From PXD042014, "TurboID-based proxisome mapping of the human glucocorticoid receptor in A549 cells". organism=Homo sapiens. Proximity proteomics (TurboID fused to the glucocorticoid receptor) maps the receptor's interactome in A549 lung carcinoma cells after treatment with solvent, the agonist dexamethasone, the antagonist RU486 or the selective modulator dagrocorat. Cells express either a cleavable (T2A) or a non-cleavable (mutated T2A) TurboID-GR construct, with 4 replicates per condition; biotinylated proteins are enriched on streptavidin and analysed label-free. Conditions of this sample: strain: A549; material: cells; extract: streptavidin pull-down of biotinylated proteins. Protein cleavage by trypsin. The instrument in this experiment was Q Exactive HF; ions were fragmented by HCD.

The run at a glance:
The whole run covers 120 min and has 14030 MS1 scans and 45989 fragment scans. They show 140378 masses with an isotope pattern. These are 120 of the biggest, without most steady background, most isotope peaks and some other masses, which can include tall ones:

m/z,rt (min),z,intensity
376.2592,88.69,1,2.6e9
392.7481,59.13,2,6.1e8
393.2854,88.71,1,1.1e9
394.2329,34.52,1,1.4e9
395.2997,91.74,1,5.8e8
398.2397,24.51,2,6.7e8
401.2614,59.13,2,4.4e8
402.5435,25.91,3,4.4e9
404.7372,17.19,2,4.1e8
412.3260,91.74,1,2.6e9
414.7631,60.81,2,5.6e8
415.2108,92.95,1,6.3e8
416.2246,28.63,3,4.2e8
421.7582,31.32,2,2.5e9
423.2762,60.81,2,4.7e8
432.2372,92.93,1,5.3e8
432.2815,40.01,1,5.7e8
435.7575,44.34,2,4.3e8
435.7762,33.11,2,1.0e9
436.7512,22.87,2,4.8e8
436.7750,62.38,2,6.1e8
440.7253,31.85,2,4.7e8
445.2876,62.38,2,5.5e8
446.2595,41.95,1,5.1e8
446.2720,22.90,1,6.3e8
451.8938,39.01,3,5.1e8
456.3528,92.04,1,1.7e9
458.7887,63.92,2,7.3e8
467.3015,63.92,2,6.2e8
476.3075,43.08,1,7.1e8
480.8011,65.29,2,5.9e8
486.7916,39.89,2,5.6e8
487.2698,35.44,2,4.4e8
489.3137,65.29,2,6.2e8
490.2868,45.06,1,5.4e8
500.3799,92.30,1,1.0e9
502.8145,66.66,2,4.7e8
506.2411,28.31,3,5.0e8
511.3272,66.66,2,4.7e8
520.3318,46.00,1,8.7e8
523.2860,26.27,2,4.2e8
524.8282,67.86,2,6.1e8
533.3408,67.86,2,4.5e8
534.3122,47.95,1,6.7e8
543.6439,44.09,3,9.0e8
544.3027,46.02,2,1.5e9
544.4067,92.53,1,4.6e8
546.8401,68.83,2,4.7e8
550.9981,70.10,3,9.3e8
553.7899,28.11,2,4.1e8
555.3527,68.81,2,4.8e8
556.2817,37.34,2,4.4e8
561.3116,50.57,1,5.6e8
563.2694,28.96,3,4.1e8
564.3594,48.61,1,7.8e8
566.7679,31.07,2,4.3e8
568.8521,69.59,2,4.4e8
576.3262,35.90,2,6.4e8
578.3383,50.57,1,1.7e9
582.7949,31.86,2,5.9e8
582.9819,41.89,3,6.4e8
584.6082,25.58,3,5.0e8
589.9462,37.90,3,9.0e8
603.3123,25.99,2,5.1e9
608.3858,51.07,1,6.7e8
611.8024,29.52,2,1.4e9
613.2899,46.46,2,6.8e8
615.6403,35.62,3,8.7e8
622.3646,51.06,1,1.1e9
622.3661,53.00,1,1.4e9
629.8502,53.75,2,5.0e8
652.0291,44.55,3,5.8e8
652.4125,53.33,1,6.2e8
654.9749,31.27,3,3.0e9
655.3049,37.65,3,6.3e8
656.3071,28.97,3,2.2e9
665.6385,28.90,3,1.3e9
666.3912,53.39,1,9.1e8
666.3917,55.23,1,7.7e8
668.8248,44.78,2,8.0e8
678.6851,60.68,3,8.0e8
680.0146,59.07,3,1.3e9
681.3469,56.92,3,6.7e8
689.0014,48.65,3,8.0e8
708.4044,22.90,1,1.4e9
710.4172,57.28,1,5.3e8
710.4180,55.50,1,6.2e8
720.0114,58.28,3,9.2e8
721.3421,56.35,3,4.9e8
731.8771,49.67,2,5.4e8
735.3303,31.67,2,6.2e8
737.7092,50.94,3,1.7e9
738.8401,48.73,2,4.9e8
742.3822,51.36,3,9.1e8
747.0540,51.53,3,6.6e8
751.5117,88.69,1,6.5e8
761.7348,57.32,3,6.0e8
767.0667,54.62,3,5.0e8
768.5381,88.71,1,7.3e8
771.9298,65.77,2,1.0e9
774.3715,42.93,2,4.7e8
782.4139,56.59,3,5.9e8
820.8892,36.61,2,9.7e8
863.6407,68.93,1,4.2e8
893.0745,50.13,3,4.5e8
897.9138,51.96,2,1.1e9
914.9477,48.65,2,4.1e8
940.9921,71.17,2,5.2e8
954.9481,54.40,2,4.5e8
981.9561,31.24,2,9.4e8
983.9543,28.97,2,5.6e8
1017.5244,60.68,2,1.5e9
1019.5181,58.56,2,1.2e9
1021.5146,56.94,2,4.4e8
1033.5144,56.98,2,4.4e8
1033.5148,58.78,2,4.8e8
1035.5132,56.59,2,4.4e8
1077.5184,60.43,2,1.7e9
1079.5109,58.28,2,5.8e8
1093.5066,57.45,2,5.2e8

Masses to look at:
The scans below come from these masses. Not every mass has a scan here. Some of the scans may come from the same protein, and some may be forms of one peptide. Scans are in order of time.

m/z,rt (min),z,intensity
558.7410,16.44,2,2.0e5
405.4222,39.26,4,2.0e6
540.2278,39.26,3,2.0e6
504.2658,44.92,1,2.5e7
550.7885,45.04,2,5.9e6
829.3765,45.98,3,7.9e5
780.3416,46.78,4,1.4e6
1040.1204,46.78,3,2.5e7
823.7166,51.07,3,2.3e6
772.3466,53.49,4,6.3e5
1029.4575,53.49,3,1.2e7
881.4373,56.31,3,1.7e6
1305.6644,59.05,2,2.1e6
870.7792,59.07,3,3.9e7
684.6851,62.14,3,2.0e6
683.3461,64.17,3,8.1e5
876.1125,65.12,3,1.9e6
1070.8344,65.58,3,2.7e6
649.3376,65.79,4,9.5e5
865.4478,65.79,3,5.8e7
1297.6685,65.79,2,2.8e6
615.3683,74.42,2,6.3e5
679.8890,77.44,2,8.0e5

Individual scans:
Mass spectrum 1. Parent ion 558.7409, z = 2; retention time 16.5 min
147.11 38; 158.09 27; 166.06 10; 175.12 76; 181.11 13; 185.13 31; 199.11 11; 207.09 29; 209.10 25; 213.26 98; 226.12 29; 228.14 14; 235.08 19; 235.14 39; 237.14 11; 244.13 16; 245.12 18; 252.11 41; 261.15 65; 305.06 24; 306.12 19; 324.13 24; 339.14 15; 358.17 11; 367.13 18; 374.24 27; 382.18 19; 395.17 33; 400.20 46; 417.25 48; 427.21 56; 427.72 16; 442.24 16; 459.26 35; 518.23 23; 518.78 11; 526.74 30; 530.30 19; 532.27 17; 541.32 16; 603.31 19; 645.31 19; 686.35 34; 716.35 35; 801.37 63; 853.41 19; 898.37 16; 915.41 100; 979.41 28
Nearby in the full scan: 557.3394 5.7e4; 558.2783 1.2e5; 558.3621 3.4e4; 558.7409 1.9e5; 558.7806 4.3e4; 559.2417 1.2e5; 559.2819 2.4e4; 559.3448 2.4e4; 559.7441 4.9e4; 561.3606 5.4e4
Ions assigned:
175.12  y1
417.25  y3
532.27  y4
603.31  y5
979.41  y8
252.11  b2
367.13  b3
158.09  y1-NH3
686.35  y6-CH4SO
801.37  y7-CH4SO
915.41  y8-CH4SO
235.08  b2-NH3
339.14  a3
526.74  precursor-CH4SO 2+
Peptide call: HNDM[Oxidation]ADLER (confidence 99%)

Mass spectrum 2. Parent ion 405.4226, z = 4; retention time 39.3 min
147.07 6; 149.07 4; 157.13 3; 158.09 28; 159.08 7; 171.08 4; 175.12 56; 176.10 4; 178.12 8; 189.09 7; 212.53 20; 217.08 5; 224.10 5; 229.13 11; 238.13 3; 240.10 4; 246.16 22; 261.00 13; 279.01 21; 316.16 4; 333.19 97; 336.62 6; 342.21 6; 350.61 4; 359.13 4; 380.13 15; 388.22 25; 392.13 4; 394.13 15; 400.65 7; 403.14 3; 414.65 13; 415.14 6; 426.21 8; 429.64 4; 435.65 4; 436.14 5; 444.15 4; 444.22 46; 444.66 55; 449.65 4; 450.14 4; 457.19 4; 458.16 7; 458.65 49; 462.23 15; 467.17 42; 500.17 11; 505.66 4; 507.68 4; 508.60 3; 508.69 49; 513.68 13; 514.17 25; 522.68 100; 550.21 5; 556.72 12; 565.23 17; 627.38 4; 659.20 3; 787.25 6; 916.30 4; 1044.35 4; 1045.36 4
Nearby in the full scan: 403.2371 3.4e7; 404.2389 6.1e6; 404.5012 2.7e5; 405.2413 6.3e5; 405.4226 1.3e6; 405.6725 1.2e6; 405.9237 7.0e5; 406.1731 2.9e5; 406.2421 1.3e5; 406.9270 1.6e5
Ions assigned:
175.12  y1
246.16  y2
333.19  y3
462.23  y4
217.08  b2
659.20  b5
787.25  b6
916.30  b7
1044.35  b8
158.09  y1-NH3
229.13  y2-NH3
316.16  y3-NH3
444.22  y4-H2O
189.09  a2
1045.36  b8 13C
Peptide call: SEQEFQEQLESAR and a calcium ion in place of two protons (+37.947 Da), position not fixed by the fragments (confidence 90%)

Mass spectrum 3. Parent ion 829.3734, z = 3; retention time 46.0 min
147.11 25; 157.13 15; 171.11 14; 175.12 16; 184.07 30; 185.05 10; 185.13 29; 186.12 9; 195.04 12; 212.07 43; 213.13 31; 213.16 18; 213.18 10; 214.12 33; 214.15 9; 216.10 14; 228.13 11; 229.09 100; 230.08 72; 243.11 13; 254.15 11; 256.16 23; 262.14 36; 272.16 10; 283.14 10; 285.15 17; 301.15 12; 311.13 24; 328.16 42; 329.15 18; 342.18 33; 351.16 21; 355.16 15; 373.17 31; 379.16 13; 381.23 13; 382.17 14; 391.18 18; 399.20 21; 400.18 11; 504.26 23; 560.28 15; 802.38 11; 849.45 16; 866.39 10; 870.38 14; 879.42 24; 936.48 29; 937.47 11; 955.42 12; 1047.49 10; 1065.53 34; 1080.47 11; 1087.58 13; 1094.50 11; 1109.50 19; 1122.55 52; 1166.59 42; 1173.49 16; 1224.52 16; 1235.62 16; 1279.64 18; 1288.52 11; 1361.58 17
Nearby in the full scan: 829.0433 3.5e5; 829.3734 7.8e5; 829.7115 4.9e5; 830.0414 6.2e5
Ions assigned:
147.11  y1
262.14  y2
391.18  y3
504.26  y4
866.39  y7
1288.52  y11
229.09  b2
328.16  b3
399.20  b4
373.17  y3-H2O
1361.58  y12-CH4SO
212.07  b2-NH3
311.13  b3-NH3
382.17  b4-NH3
254.15  AVT-H2O internal
256.16  AIA internal
272.16  AVT internal
285.15  NVA internal
Peptide call: NNVAIAVTYN[Deamidated]HDGSYSM[Oxidation]QIEDK (confidence 75%); NNVAIAVTYNHDGSYSM[Oxidation]QIEDK selected as M+1 (confidence 5%)
Either deamidation, or the instrument picked a heavier isotope.

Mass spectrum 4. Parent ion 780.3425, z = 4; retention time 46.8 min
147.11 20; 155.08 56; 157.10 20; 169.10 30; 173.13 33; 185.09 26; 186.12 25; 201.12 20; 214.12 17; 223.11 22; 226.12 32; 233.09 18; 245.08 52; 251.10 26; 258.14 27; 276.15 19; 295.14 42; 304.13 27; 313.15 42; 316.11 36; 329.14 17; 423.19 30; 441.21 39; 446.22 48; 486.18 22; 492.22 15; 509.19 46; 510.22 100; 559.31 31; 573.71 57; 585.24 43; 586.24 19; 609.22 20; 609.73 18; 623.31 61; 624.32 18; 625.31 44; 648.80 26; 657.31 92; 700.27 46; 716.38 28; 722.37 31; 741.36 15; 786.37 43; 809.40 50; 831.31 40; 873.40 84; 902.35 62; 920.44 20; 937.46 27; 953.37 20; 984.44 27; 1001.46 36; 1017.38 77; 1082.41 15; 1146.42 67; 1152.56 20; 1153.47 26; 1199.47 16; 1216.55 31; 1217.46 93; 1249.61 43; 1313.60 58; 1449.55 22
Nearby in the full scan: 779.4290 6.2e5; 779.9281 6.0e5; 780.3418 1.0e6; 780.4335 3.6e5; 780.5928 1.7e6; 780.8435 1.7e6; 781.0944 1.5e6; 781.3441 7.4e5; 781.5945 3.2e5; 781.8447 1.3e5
Ions assigned:
147.11  y1
276.15  y2
423.19  y3
510.22  y4
623.31  y5
786.37  y6
873.40  y7
1001.46  y8
1216.55  y10
1313.60  y11
657.31  y11 2+
741.36  y13 2+
486.18  b4
585.24  b5
700.27  b6
831.31  b7
902.35  b8
1017.38  b9
509.19  b9 2+
1146.42  b10
573.71  b10 2+
1217.46  b11
258.14  y2-H2O
446.22  y4-CH4SO
722.37  y6-CH4SO
809.40  y7-CH4SO
937.46  y8-CH4SO
984.44  y8-NH3
492.22  y8-H2O 2+
1152.56  y10-CH4SO
1249.61  y11-CH4SO
625.31  y11-CH4SO 2+
648.80  y11-NH3 2+
953.37  b9-CH4SO
1449.55  b13-H2O
155.08  GP internal
157.10  PS-CO internal
169.10  PA internal
173.13  SI-CO internal
185.09  PS internal
201.12  SI internal
223.11  YS-CO internal
226.12  GPA internal
233.09  YS-H2O internal
245.08  DE internal
251.10  YS internal
295.14  PSQ-H2O internal
313.15  PSQ internal
316.11  ADE internal
441.21  PSQQ internal
Peptide call: NSM[Oxidation]HVDMADEAYSIGPAPSQQSYLSM[Oxidation]EK (confidence 99%)

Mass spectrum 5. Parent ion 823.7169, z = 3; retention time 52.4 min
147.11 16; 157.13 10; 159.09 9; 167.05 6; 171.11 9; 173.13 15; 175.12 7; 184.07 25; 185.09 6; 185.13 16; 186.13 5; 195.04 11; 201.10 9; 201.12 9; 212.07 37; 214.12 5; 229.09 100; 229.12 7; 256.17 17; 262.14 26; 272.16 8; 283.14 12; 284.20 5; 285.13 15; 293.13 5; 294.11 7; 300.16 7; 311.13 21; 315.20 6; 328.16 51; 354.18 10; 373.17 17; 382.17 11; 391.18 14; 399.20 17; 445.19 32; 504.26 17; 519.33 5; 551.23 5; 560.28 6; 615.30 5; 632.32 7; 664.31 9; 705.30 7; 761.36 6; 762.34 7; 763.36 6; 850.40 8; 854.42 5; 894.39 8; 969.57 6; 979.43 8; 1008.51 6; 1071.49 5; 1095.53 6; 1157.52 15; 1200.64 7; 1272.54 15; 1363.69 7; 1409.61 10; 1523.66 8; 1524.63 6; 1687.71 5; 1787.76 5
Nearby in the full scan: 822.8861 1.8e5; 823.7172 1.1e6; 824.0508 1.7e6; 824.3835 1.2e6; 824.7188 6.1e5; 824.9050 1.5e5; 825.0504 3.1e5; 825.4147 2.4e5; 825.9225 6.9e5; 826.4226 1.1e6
Ions assigned:
147.11  y1
262.14  y2
391.18  y3
504.26  y4
632.32  y5
763.36  y6
850.40  y7
1157.52  y10
1272.54  y11
1409.61  y12
705.30  y12 2+
1787.76  y15
894.39  y15 2+
979.43  y17 2+
1071.49  y19 2+
229.09  b2
328.16  b3
399.20  b4
373.17  y3-H2O
615.30  y5-NH3
212.07  b2-NH3
311.13  b3-NH3
382.17  b4-NH3
201.10  a2
300.16  a3
157.13  AI-CO internal
171.11  VA internal
173.13  VT-CO internal
185.13  AI internal
186.13  NV-CO internal
201.12  VT internal
214.12  NV internal
256.17  AIA internal
272.16  AVT internal
284.20  VAI internal
Peptide call: NNVAIAVTYNHDGSYSMQIEDK (confidence 99%)

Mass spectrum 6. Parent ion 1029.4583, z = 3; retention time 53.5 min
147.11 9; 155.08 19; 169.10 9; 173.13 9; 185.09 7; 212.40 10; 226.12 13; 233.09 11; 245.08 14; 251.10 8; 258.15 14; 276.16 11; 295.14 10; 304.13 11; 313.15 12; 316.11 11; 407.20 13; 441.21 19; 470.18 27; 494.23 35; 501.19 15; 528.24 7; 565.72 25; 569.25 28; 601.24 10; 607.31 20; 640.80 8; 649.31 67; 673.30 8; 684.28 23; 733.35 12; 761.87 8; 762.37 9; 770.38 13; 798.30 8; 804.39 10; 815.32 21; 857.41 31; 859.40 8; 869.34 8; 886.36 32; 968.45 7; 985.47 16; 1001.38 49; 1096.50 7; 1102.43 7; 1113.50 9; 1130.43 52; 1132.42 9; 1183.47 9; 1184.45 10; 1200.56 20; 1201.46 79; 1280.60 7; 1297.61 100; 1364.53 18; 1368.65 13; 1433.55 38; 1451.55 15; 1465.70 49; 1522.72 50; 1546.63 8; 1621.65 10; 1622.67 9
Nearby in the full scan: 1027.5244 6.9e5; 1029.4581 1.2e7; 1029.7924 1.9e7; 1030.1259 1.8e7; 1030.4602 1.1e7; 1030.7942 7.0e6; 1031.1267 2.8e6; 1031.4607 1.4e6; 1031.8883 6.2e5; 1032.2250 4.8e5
Ions assigned:
147.11  y1
276.16  y2
407.20  y3
494.23  y4
607.31  y5
770.38  y6
857.41  y7
985.47  y8
1200.56  y10
1297.61  y11
649.31  y11 2+
1368.65  y12
1465.70  y13
733.35  y13 2+
1522.72  y14
761.87  y14 2+
470.18  b4
569.25  b5
684.28  b6
815.32  b7
886.36  b8
1001.38  b9
501.19  b9 2+
1130.43  b10
565.72  b10 2+
1201.46  b11
601.24  b11 2+
1364.53  b12
1451.55  b13
258.15  y2-H2O
1096.50  y9-NH3
1280.60  y11-NH3
640.80  y11-NH3 2+
798.30  b7-NH3
1433.55  b13-H2O
1546.63  b14-H2O
1102.43  a10
155.08  GP internal
169.10  PA internal
185.09  PS internal
226.12  GPA internal
233.09  YS-H2O internal
245.08  DE internal
251.10  YS internal
295.14  PSQ-H2O internal
313.15  PSQ internal
316.11  ADE internal
441.21  PSQQ internal
528.24  PSQQS internal
762.37  y14 2+ 13C
Peptide call: NSMHVDMADEAYSIGPAPSQQSYLSMEK (confidence 99%)

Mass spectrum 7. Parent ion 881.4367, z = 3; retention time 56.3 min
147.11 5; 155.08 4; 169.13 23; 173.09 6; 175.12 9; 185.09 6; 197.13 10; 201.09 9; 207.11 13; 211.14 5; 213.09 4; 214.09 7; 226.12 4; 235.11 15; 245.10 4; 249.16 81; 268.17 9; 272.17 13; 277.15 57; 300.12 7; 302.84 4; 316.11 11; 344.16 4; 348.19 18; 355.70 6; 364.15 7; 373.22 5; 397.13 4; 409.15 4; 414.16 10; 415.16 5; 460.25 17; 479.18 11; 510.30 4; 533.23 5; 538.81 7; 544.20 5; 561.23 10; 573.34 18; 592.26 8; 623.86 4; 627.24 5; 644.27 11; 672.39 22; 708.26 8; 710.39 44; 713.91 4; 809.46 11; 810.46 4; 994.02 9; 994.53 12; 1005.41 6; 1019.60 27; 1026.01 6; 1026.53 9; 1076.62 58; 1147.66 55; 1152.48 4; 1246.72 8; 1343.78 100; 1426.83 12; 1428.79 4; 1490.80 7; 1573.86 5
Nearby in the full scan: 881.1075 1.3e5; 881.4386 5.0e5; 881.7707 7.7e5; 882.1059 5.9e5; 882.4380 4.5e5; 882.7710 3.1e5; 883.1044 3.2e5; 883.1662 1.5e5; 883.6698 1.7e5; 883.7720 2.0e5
Ions assigned:
175.12  y1
272.17  y2
373.22  y3
460.25  y4
573.34  y5
710.39  y6
355.70  y6 2+
809.46  y7
1019.60  y9
510.30  y9 2+
1076.62  y10
538.81  y10 2+
1147.66  y11
1246.72  y12
623.86  y12 2+
1343.78  y13
672.39  y13 2+
1490.80  y14
1026.01  y19 2+
277.15  b2
348.19  b3
592.26  b5
1005.41  b9
1152.48  b10
994.02  y19-CH4SO 2+
249.16  a2
155.08  GP internal
169.13  PV-CO internal
173.09  AE-CO internal
185.09  PS internal
197.13  PV internal
201.09  AE internal
207.11  YA-CO internal
211.14  PL internal
213.09  DP internal
226.12  AGP internal
235.11  YA internal
245.10  M[Oxidation]P internal
268.17  PVA internal
300.12  DPS internal
316.11  AED internal
344.16  M[Oxidation]PV internal
364.15  YAE internal
414.16  DPSN internal
479.18  YAED internal
561.23  PSNN[Deamidated]F internal
994.53  y19-CH4SO 2+ 13C
Peptide call: IYAEDPSNN[Deamidated]FM[Oxidation]PVAGPLVHLSTPR (confidence 50%); IYAEDPSN[Deamidated]NFM[Oxidation]PVAGPLVHLSTPR (confidence 45%)
The peaks do not settle the modification site.

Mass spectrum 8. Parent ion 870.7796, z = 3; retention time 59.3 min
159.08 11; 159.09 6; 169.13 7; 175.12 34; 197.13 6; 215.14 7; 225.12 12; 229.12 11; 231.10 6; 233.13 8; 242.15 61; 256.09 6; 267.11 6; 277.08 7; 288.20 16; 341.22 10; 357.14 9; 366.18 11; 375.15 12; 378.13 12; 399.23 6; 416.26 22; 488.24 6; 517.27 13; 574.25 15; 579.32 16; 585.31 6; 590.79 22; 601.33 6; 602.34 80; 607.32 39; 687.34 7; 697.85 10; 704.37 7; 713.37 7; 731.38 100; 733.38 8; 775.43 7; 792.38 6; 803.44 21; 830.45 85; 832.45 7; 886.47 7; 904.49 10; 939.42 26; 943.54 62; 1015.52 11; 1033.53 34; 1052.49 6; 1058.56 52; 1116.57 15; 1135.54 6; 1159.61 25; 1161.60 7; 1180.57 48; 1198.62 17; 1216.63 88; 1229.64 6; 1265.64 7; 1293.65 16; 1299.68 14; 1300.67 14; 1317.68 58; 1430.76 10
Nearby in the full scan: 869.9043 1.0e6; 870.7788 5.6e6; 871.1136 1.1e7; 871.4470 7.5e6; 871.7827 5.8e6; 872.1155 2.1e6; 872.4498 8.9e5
Ions assigned:
175.12  y1
288.20  y2
416.26  y3
602.34  y4
731.38  y5
830.45  y6
943.54  y7
1058.56  y8
1159.61  y9
1216.63  y10
1317.68  y11
1430.76  y12
242.15  b2
341.22  b3
607.32  b5
704.37  b6
803.44  b7
904.49  b8
1033.53  b9
517.27  b9 2+
1180.57  b10
590.79  b10 2+
1293.65  b11
697.85  b12 2+
399.23  y3-NH3
585.31  y4-NH3
713.37  y5-H2O
1198.62  y10-H2O
225.12  b2-NH3
1015.52  b9-H2O
1116.57  b10-CH4SO
579.32  a5
159.08  TG internal
169.13  PV-CO internal
197.13  PV internal
215.14  IT internal
229.12  VE internal
231.10  TE internal
267.11  EH internal
277.08  EM[Oxidation] internal
366.18  VEH internal
375.15  TGTD internal
378.13  TEM[Oxidation] internal
574.25  PVTEM[Oxidation] internal
687.34  PVTEM[Oxidation]I internal
159.09  imm. W
Peptide call: LQVEHPVTEM[Oxidation]ITGTDLVEWQLR (confidence 99%)

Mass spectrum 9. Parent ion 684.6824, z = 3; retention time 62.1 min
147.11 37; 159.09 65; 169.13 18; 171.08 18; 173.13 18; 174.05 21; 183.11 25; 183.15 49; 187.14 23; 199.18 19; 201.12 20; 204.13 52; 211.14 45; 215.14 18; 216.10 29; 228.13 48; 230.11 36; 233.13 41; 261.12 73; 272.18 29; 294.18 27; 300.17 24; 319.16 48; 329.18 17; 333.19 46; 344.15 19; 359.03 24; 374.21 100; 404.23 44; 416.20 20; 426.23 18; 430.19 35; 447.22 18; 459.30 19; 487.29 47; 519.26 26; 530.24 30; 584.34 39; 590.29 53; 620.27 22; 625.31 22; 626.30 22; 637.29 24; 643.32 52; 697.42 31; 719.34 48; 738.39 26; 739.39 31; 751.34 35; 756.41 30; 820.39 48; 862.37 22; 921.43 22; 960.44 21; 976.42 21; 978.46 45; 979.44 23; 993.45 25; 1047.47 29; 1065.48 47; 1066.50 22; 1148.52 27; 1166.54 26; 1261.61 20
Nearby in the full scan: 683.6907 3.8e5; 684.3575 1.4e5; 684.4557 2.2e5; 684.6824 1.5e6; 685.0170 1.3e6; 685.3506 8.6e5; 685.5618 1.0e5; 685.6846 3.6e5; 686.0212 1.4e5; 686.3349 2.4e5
Ions assigned:
147.11  y1
204.13  y2
319.16  y3
447.22  y4
637.29  y5
751.34  y6
993.45  y8
211.14  b2
374.21  b3
487.29  b4
584.34  b5
697.42  b6
430.19  y4-NH3
620.27  y5-NH3
862.37  y7-NH3
976.42  y8-NH3
183.15  a2
459.30  a4
329.18  ITN internal
426.23  PITN internal
159.09  imm. W
Peptide call: IPYLPITNFNQNW[Trp->Kynurenin]QDGK (confidence 90%)

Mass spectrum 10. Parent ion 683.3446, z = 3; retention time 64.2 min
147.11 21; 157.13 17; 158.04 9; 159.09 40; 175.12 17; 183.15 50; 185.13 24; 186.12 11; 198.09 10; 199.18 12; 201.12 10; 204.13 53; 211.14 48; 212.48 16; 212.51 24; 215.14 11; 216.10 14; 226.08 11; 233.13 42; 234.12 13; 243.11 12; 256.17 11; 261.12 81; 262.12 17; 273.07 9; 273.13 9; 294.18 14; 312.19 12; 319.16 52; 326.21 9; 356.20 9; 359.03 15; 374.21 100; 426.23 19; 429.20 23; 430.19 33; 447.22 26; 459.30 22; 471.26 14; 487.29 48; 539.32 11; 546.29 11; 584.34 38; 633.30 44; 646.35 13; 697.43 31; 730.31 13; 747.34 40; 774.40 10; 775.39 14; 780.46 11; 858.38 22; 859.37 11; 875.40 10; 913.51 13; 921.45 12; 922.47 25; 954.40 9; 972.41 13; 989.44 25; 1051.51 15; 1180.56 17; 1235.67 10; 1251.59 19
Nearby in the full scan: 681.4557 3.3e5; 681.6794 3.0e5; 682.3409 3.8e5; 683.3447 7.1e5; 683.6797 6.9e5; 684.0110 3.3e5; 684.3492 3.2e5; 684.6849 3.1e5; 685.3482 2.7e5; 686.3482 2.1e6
Compared with scan 9, this peptide measures about 4.01 Da lighter. Shared peaks include scan 9's b3, b4, b5, b6, y1, y2, y3 and y4. Shifted by that mass: scan 9's y6 to 747.34, y8 to 989.44.
Ions assigned:
147.11  y1
204.13  y2
319.16  y3
447.22  y4
633.30  y5
747.34  y6
875.40  y7
989.44  y8
211.14  b2
374.21  b3
487.29  b4
584.34  b5
697.43  b6
186.12  y2-H2O
429.20  y4-H2O
430.19  y4-NH3
730.31  y6-NH3
858.38  y7-NH3
972.41  y8-NH3
356.20  b3-H2O
780.46  b7-H2O
183.15  a2
459.30  a4
198.09  TN-H2O internal
215.14  IT internal
216.10  TN internal
233.13  PY-CO internal
234.12  NF-CO internal
243.11  NQ internal
261.12  PY internal
262.12  NF internal
294.18  PIT-H2O internal
312.19  PIT internal
426.23  PITN internal
471.26  PYLP internal
159.09  imm. W
Peptide call: IPYLPITNFNQNWQDGK (confidence 99%)

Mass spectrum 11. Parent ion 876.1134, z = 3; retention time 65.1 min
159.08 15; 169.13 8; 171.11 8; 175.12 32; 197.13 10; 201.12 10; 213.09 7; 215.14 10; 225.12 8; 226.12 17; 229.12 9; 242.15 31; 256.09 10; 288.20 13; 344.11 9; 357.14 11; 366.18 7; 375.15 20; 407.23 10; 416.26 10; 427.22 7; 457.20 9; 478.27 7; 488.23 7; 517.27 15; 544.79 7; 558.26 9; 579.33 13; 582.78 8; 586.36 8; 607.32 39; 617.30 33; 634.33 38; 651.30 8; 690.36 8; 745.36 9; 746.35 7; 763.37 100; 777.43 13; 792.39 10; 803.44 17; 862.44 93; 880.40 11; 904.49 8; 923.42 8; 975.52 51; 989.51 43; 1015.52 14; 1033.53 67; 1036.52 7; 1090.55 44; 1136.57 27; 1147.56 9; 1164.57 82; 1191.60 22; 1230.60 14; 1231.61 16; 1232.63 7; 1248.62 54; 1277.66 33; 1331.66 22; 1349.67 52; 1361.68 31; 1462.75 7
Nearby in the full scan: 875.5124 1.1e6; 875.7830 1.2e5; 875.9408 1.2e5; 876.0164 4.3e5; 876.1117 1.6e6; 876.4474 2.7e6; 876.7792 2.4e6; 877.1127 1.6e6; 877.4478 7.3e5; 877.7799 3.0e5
Against scan 8, this peptide measures about 16.00 Da heavier. Recurring here: that scan's b5, b7, b8, b9, b9 2+, y1, y2 and y3.
Ions assigned:
175.12  y1
288.20  y2
416.26  y3
634.33  y4
763.37  y5
862.44  y6
975.52  y7
1090.55  y8
1191.60  y9
1248.62  y10
1349.67  y11
1462.75  y12
242.15  b2
607.32  b5
803.44  b7
904.49  b8
1033.53  b9
517.27  b9 2+
1164.57  b10
582.78  b10 2+
1277.66  b11
617.30  y4-NH3
745.36  y5-H2O
746.35  y5-NH3
1230.60  y10-H2O
1331.66  y11-H2O
225.12  b2-NH3
1015.52  b9-H2O
1361.68  b12-NH3
579.33  a5
1136.57  a10
159.08  TG internal
169.13  PV-CO internal
197.13  PV internal
201.12  VT internal
215.14  IT internal
229.12  VE internal
366.18  VEH internal
375.15  TGTD internal
427.22  PVTE internal
558.26  PVTEM internal
1231.61  y10-H2O 13C
Peptide call: LQVEHPVTEMITGTDLVEW[Dioxidation]QLR (confidence 90%)

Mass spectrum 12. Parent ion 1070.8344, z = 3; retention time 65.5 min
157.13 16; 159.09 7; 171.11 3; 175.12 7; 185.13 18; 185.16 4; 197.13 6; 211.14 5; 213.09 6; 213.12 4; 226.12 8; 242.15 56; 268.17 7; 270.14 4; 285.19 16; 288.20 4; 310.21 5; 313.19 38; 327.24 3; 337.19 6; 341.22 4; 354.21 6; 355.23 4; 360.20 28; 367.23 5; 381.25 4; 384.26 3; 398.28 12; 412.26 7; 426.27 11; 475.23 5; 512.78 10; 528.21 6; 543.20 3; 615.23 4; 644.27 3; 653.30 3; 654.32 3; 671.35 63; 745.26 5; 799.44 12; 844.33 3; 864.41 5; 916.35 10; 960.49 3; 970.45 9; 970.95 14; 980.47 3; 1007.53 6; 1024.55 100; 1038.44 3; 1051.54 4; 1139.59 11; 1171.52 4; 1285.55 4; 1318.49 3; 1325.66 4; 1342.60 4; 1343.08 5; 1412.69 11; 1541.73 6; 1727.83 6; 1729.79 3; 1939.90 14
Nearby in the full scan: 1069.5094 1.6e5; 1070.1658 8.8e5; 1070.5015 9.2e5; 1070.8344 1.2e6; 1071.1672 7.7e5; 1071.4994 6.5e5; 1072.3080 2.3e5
Ions assigned:
175.12  y1
360.20  y3
475.23  y4
671.35  y6
799.44  y7
1024.55  y9
512.78  y9 2+
1139.59  y10
1325.66  y11
1412.69  y12
1541.73  y13
1727.83  y14
864.41  y14 2+
1939.90  y16
970.45  y16 2+
185.13  b2
242.15  b3
313.19  b4
426.27  b5
654.32  y6-NH3
1007.53  y9-NH3
980.47  b11-H2O
157.13  a2
285.19  a4
398.28  a5
171.11  LG internal
197.13  PV internal
213.09  PD internal
226.12  PQ internal
268.17  PGL internal
341.22  GALV internal
354.21  PQK internal
355.23  LGAL internal
528.21  PDWE internal
159.09  imm. W
970.95  y16 2+ 13C
Peptide call: ALGALVDSCAPGLCPDWESWDPQKPVDNAR (confidence 99%)

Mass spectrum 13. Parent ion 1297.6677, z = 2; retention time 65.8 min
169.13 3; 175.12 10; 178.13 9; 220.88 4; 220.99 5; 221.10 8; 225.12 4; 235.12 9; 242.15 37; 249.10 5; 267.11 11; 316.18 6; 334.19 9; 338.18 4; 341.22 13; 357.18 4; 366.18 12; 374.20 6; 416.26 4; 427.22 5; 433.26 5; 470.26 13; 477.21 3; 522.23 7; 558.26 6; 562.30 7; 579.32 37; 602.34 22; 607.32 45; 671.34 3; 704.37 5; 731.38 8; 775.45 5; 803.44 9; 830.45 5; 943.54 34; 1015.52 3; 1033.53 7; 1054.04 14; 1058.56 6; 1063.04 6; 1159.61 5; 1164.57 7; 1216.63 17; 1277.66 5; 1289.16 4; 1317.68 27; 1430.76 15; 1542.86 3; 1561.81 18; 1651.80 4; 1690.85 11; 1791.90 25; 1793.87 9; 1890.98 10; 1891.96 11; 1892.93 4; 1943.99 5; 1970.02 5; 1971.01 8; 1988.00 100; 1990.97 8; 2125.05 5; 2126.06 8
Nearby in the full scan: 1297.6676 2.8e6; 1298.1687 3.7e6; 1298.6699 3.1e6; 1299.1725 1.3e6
Relative to scan 8, this peptide measures about 16.00 Da lighter. The peaks in common include that scan's y5, y6, y7, y8, y9, y10, y11 and y12. Moved by the same mass: that scan's b10 to 1164.57, b11 to 1277.66.
Ions assigned:
175.12  y1
416.26  y3
602.34  y4
731.38  y5
830.45  y6
943.54  y7
1058.56  y8
1159.61  y9
1216.63  y10
1317.68  y11
1430.76  y12
1561.81  y13
1690.85  y14
1791.90  y15
1988.00  y17
1063.04  y18 2+
242.15  b2
341.22  b3
470.26  b4
607.32  b5
704.37  b6
803.44  b7
1033.53  b9
1164.57  b10
1277.66  b11
1651.80  b15
1970.02  y17-H2O
1054.04  y18-H2O 2+
225.12  b2-NH3
1015.52  b9-H2O
579.32  a5
775.45  a7
1289.16  precursor-NH3 2+
235.12  HP internal
249.10  EH-H2O internal
267.11  EH internal
334.19  HPV internal
357.18  QVE internal
366.18  VEH internal
427.22  PVTE internal
558.26  PVTEM internal
671.34  PVTEMI internal
1971.01  y17-H2O 13C
Peptide call: LQVEHPVTEMITGTDLVEWQLR (confidence 99%)

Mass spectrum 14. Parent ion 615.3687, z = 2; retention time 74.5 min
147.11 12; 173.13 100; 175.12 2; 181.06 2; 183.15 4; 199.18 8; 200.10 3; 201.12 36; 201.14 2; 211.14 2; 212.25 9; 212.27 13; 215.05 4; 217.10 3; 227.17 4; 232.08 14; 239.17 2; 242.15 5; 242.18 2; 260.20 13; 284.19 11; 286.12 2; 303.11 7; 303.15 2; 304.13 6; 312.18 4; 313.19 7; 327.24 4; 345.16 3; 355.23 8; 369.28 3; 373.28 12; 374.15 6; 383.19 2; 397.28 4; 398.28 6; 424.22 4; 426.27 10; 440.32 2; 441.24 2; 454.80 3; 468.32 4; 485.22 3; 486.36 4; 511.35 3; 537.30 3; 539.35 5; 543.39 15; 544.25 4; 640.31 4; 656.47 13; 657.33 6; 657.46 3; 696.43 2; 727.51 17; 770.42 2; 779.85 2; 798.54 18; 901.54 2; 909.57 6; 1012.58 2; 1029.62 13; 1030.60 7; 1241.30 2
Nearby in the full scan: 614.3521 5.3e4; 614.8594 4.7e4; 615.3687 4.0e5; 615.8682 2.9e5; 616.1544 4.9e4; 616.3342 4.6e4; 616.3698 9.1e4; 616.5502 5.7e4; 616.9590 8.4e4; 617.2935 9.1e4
Ions assigned:
147.11  y1
260.20  y2
373.28  y3
486.36  y4
543.39  y5
656.47  y6
727.51  y7
798.54  y8
1029.62  y10
201.12  b2
304.13  b3
242.18  y2-H2O
909.57  y9-NH3
1012.58  y10-NH3
286.12  b3-H2O
485.22  b5-H2O
173.13  a2
199.18  LI-CO internal
200.10  QA internal
217.10  LC internal
227.17  LI internal
232.08  CQ internal
242.15  ALG internal
284.19  LGL internal
303.11  CQA internal
313.19  AALG internal
355.23  ALGL internal
374.15  CQAA internal
397.28  LGLI internal
Peptide call: SLCQAALGLILK (confidence 99%)

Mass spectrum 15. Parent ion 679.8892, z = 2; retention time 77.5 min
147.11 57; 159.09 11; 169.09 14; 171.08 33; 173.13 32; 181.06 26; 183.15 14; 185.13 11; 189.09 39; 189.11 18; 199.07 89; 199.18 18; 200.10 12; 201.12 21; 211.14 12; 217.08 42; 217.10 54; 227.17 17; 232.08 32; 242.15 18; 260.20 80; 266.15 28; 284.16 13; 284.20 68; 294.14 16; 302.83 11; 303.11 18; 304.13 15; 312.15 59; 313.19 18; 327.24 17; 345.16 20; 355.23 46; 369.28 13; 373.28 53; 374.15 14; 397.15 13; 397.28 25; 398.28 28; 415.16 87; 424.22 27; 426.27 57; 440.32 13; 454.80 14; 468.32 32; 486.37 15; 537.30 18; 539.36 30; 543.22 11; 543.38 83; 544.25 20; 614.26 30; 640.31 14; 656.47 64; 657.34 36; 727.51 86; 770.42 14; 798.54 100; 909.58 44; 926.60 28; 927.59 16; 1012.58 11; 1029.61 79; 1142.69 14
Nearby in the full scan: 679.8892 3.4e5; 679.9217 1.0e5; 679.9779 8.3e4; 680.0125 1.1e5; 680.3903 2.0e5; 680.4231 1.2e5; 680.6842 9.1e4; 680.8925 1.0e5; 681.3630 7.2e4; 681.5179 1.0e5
Against scan 14, this peptide measures about 129.04 Da heavier. Recurring here: that scan's y2, y3, y4, y5, y6, y7, y8 and y10.
Ions assigned:
147.11  y1
260.20  y2
373.28  y3
486.37  y4
543.38  y5
656.47  y6
727.51  y7
798.54  y8
926.60  y9
1029.61  y10
1142.69  y11
217.08  b2
909.58  y9-NH3
1012.58  y10-NH3
199.07  b2-H2O
312.15  b3-H2O
415.16  b4-H2O
543.22  b5-H2O
614.26  b6-H2O
189.09  a2
173.13  SL-CO internal
185.13  AL internal
189.11  LC-CO internal
199.18  LI-CO internal
200.10  QA internal
201.12  SL internal
217.10  LC internal
227.17  LI internal
232.08  CQ internal
242.15  ALG internal
284.20  LGL internal
303.11  CQA internal
304.13  SLC internal
313.19  AALG internal
345.16  LCQ internal
355.23  ALGL internal
374.15  CQAA internal
397.28  LGLI internal
Peptide call: ESLCQAALGLILK (confidence 99%)

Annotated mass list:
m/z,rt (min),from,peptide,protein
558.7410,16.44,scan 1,HNDM[Oxidation]ADLER,SPTLC1
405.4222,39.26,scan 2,"SEQEFQEQLESAR and a calcium ion in place of two protons (+37.947 Da), position not fixed by the fragments",MCCC1
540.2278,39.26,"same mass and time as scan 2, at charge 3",SEQEFQEQLESAR + a calcium ion in place of two protons (+37.947 Da) (site open),MCCC1
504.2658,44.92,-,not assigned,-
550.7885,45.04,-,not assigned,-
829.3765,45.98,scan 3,NNVAIAVTYN[Deamidated]HDGSYSM[Oxidation]QIEDK (uncertain),"MCCC1, if the peptide is right"
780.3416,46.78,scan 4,NSM[Oxidation]HVDMADEAYSIGPAPSQQSYLSM[Oxidation]EK,MCCC1
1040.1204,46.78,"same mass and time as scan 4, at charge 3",NSM[Oxidation]HVDMADEAYSIGPAPSQQSYLSM[Oxidation]EK,MCCC1
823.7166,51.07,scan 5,NNVAIAVTYNHDGSYSMQIEDK,MCCC1
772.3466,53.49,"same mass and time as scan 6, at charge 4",NSMHVDMADEAYSIGPAPSQQSYLSMEK,MCCC1
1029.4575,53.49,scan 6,NSMHVDMADEAYSIGPAPSQQSYLSMEK,MCCC1
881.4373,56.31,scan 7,IYAEDPSNN[Deamidated]FM[Oxidation]PVAGPLVHLSTPR (site uncertain),MCCC1
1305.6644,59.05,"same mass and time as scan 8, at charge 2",LQVEHPVTEM[Oxidation]ITGTDLVEWQLR,MCCC1
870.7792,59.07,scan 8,LQVEHPVTEM[Oxidation]ITGTDLVEWQLR,MCCC1
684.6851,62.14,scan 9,IPYLPITNFNQNW[Trp->Kynurenin]QDGK,FLNB
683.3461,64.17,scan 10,IPYLPITNFNQNWQDGK,FLNB
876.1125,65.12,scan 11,LQVEHPVTEMITGTDLVEW[Dioxidation]QLR,MCCC1
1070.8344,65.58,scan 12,ALGALVDSCAPGLCPDWESWDPQKPVDNAR,FLNB
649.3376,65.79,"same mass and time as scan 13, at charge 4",LQVEHPVTEMITGTDLVEWQLR,MCCC1
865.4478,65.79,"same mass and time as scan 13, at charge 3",LQVEHPVTEMITGTDLVEWQLR,MCCC1
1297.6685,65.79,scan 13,LQVEHPVTEMITGTDLVEWQLR,MCCC1
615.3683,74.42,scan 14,SLCQAALGLILK,MCCC1
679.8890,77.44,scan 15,ESLCQAALGLILK,MCCC1

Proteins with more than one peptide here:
- Scans 2, 4, 5, 6, 7, 8, 11, 13, 14 and 15: 7 peptides of Methylcrotonoyl-CoA carboxylase subunit alpha, mitochondrial (MCCC1, Q96RQ3). These scans cover residues 85-112, 220-232, 340-361, 386-409, 506-518 and 560-581 of its 725 residues. Scan 3 may belong here too.
- Scans 9, 10 and 12: 2 peptides of Filamin-B (FLNB, O75369). These scans cover residues 153-199 of its 2602 residues.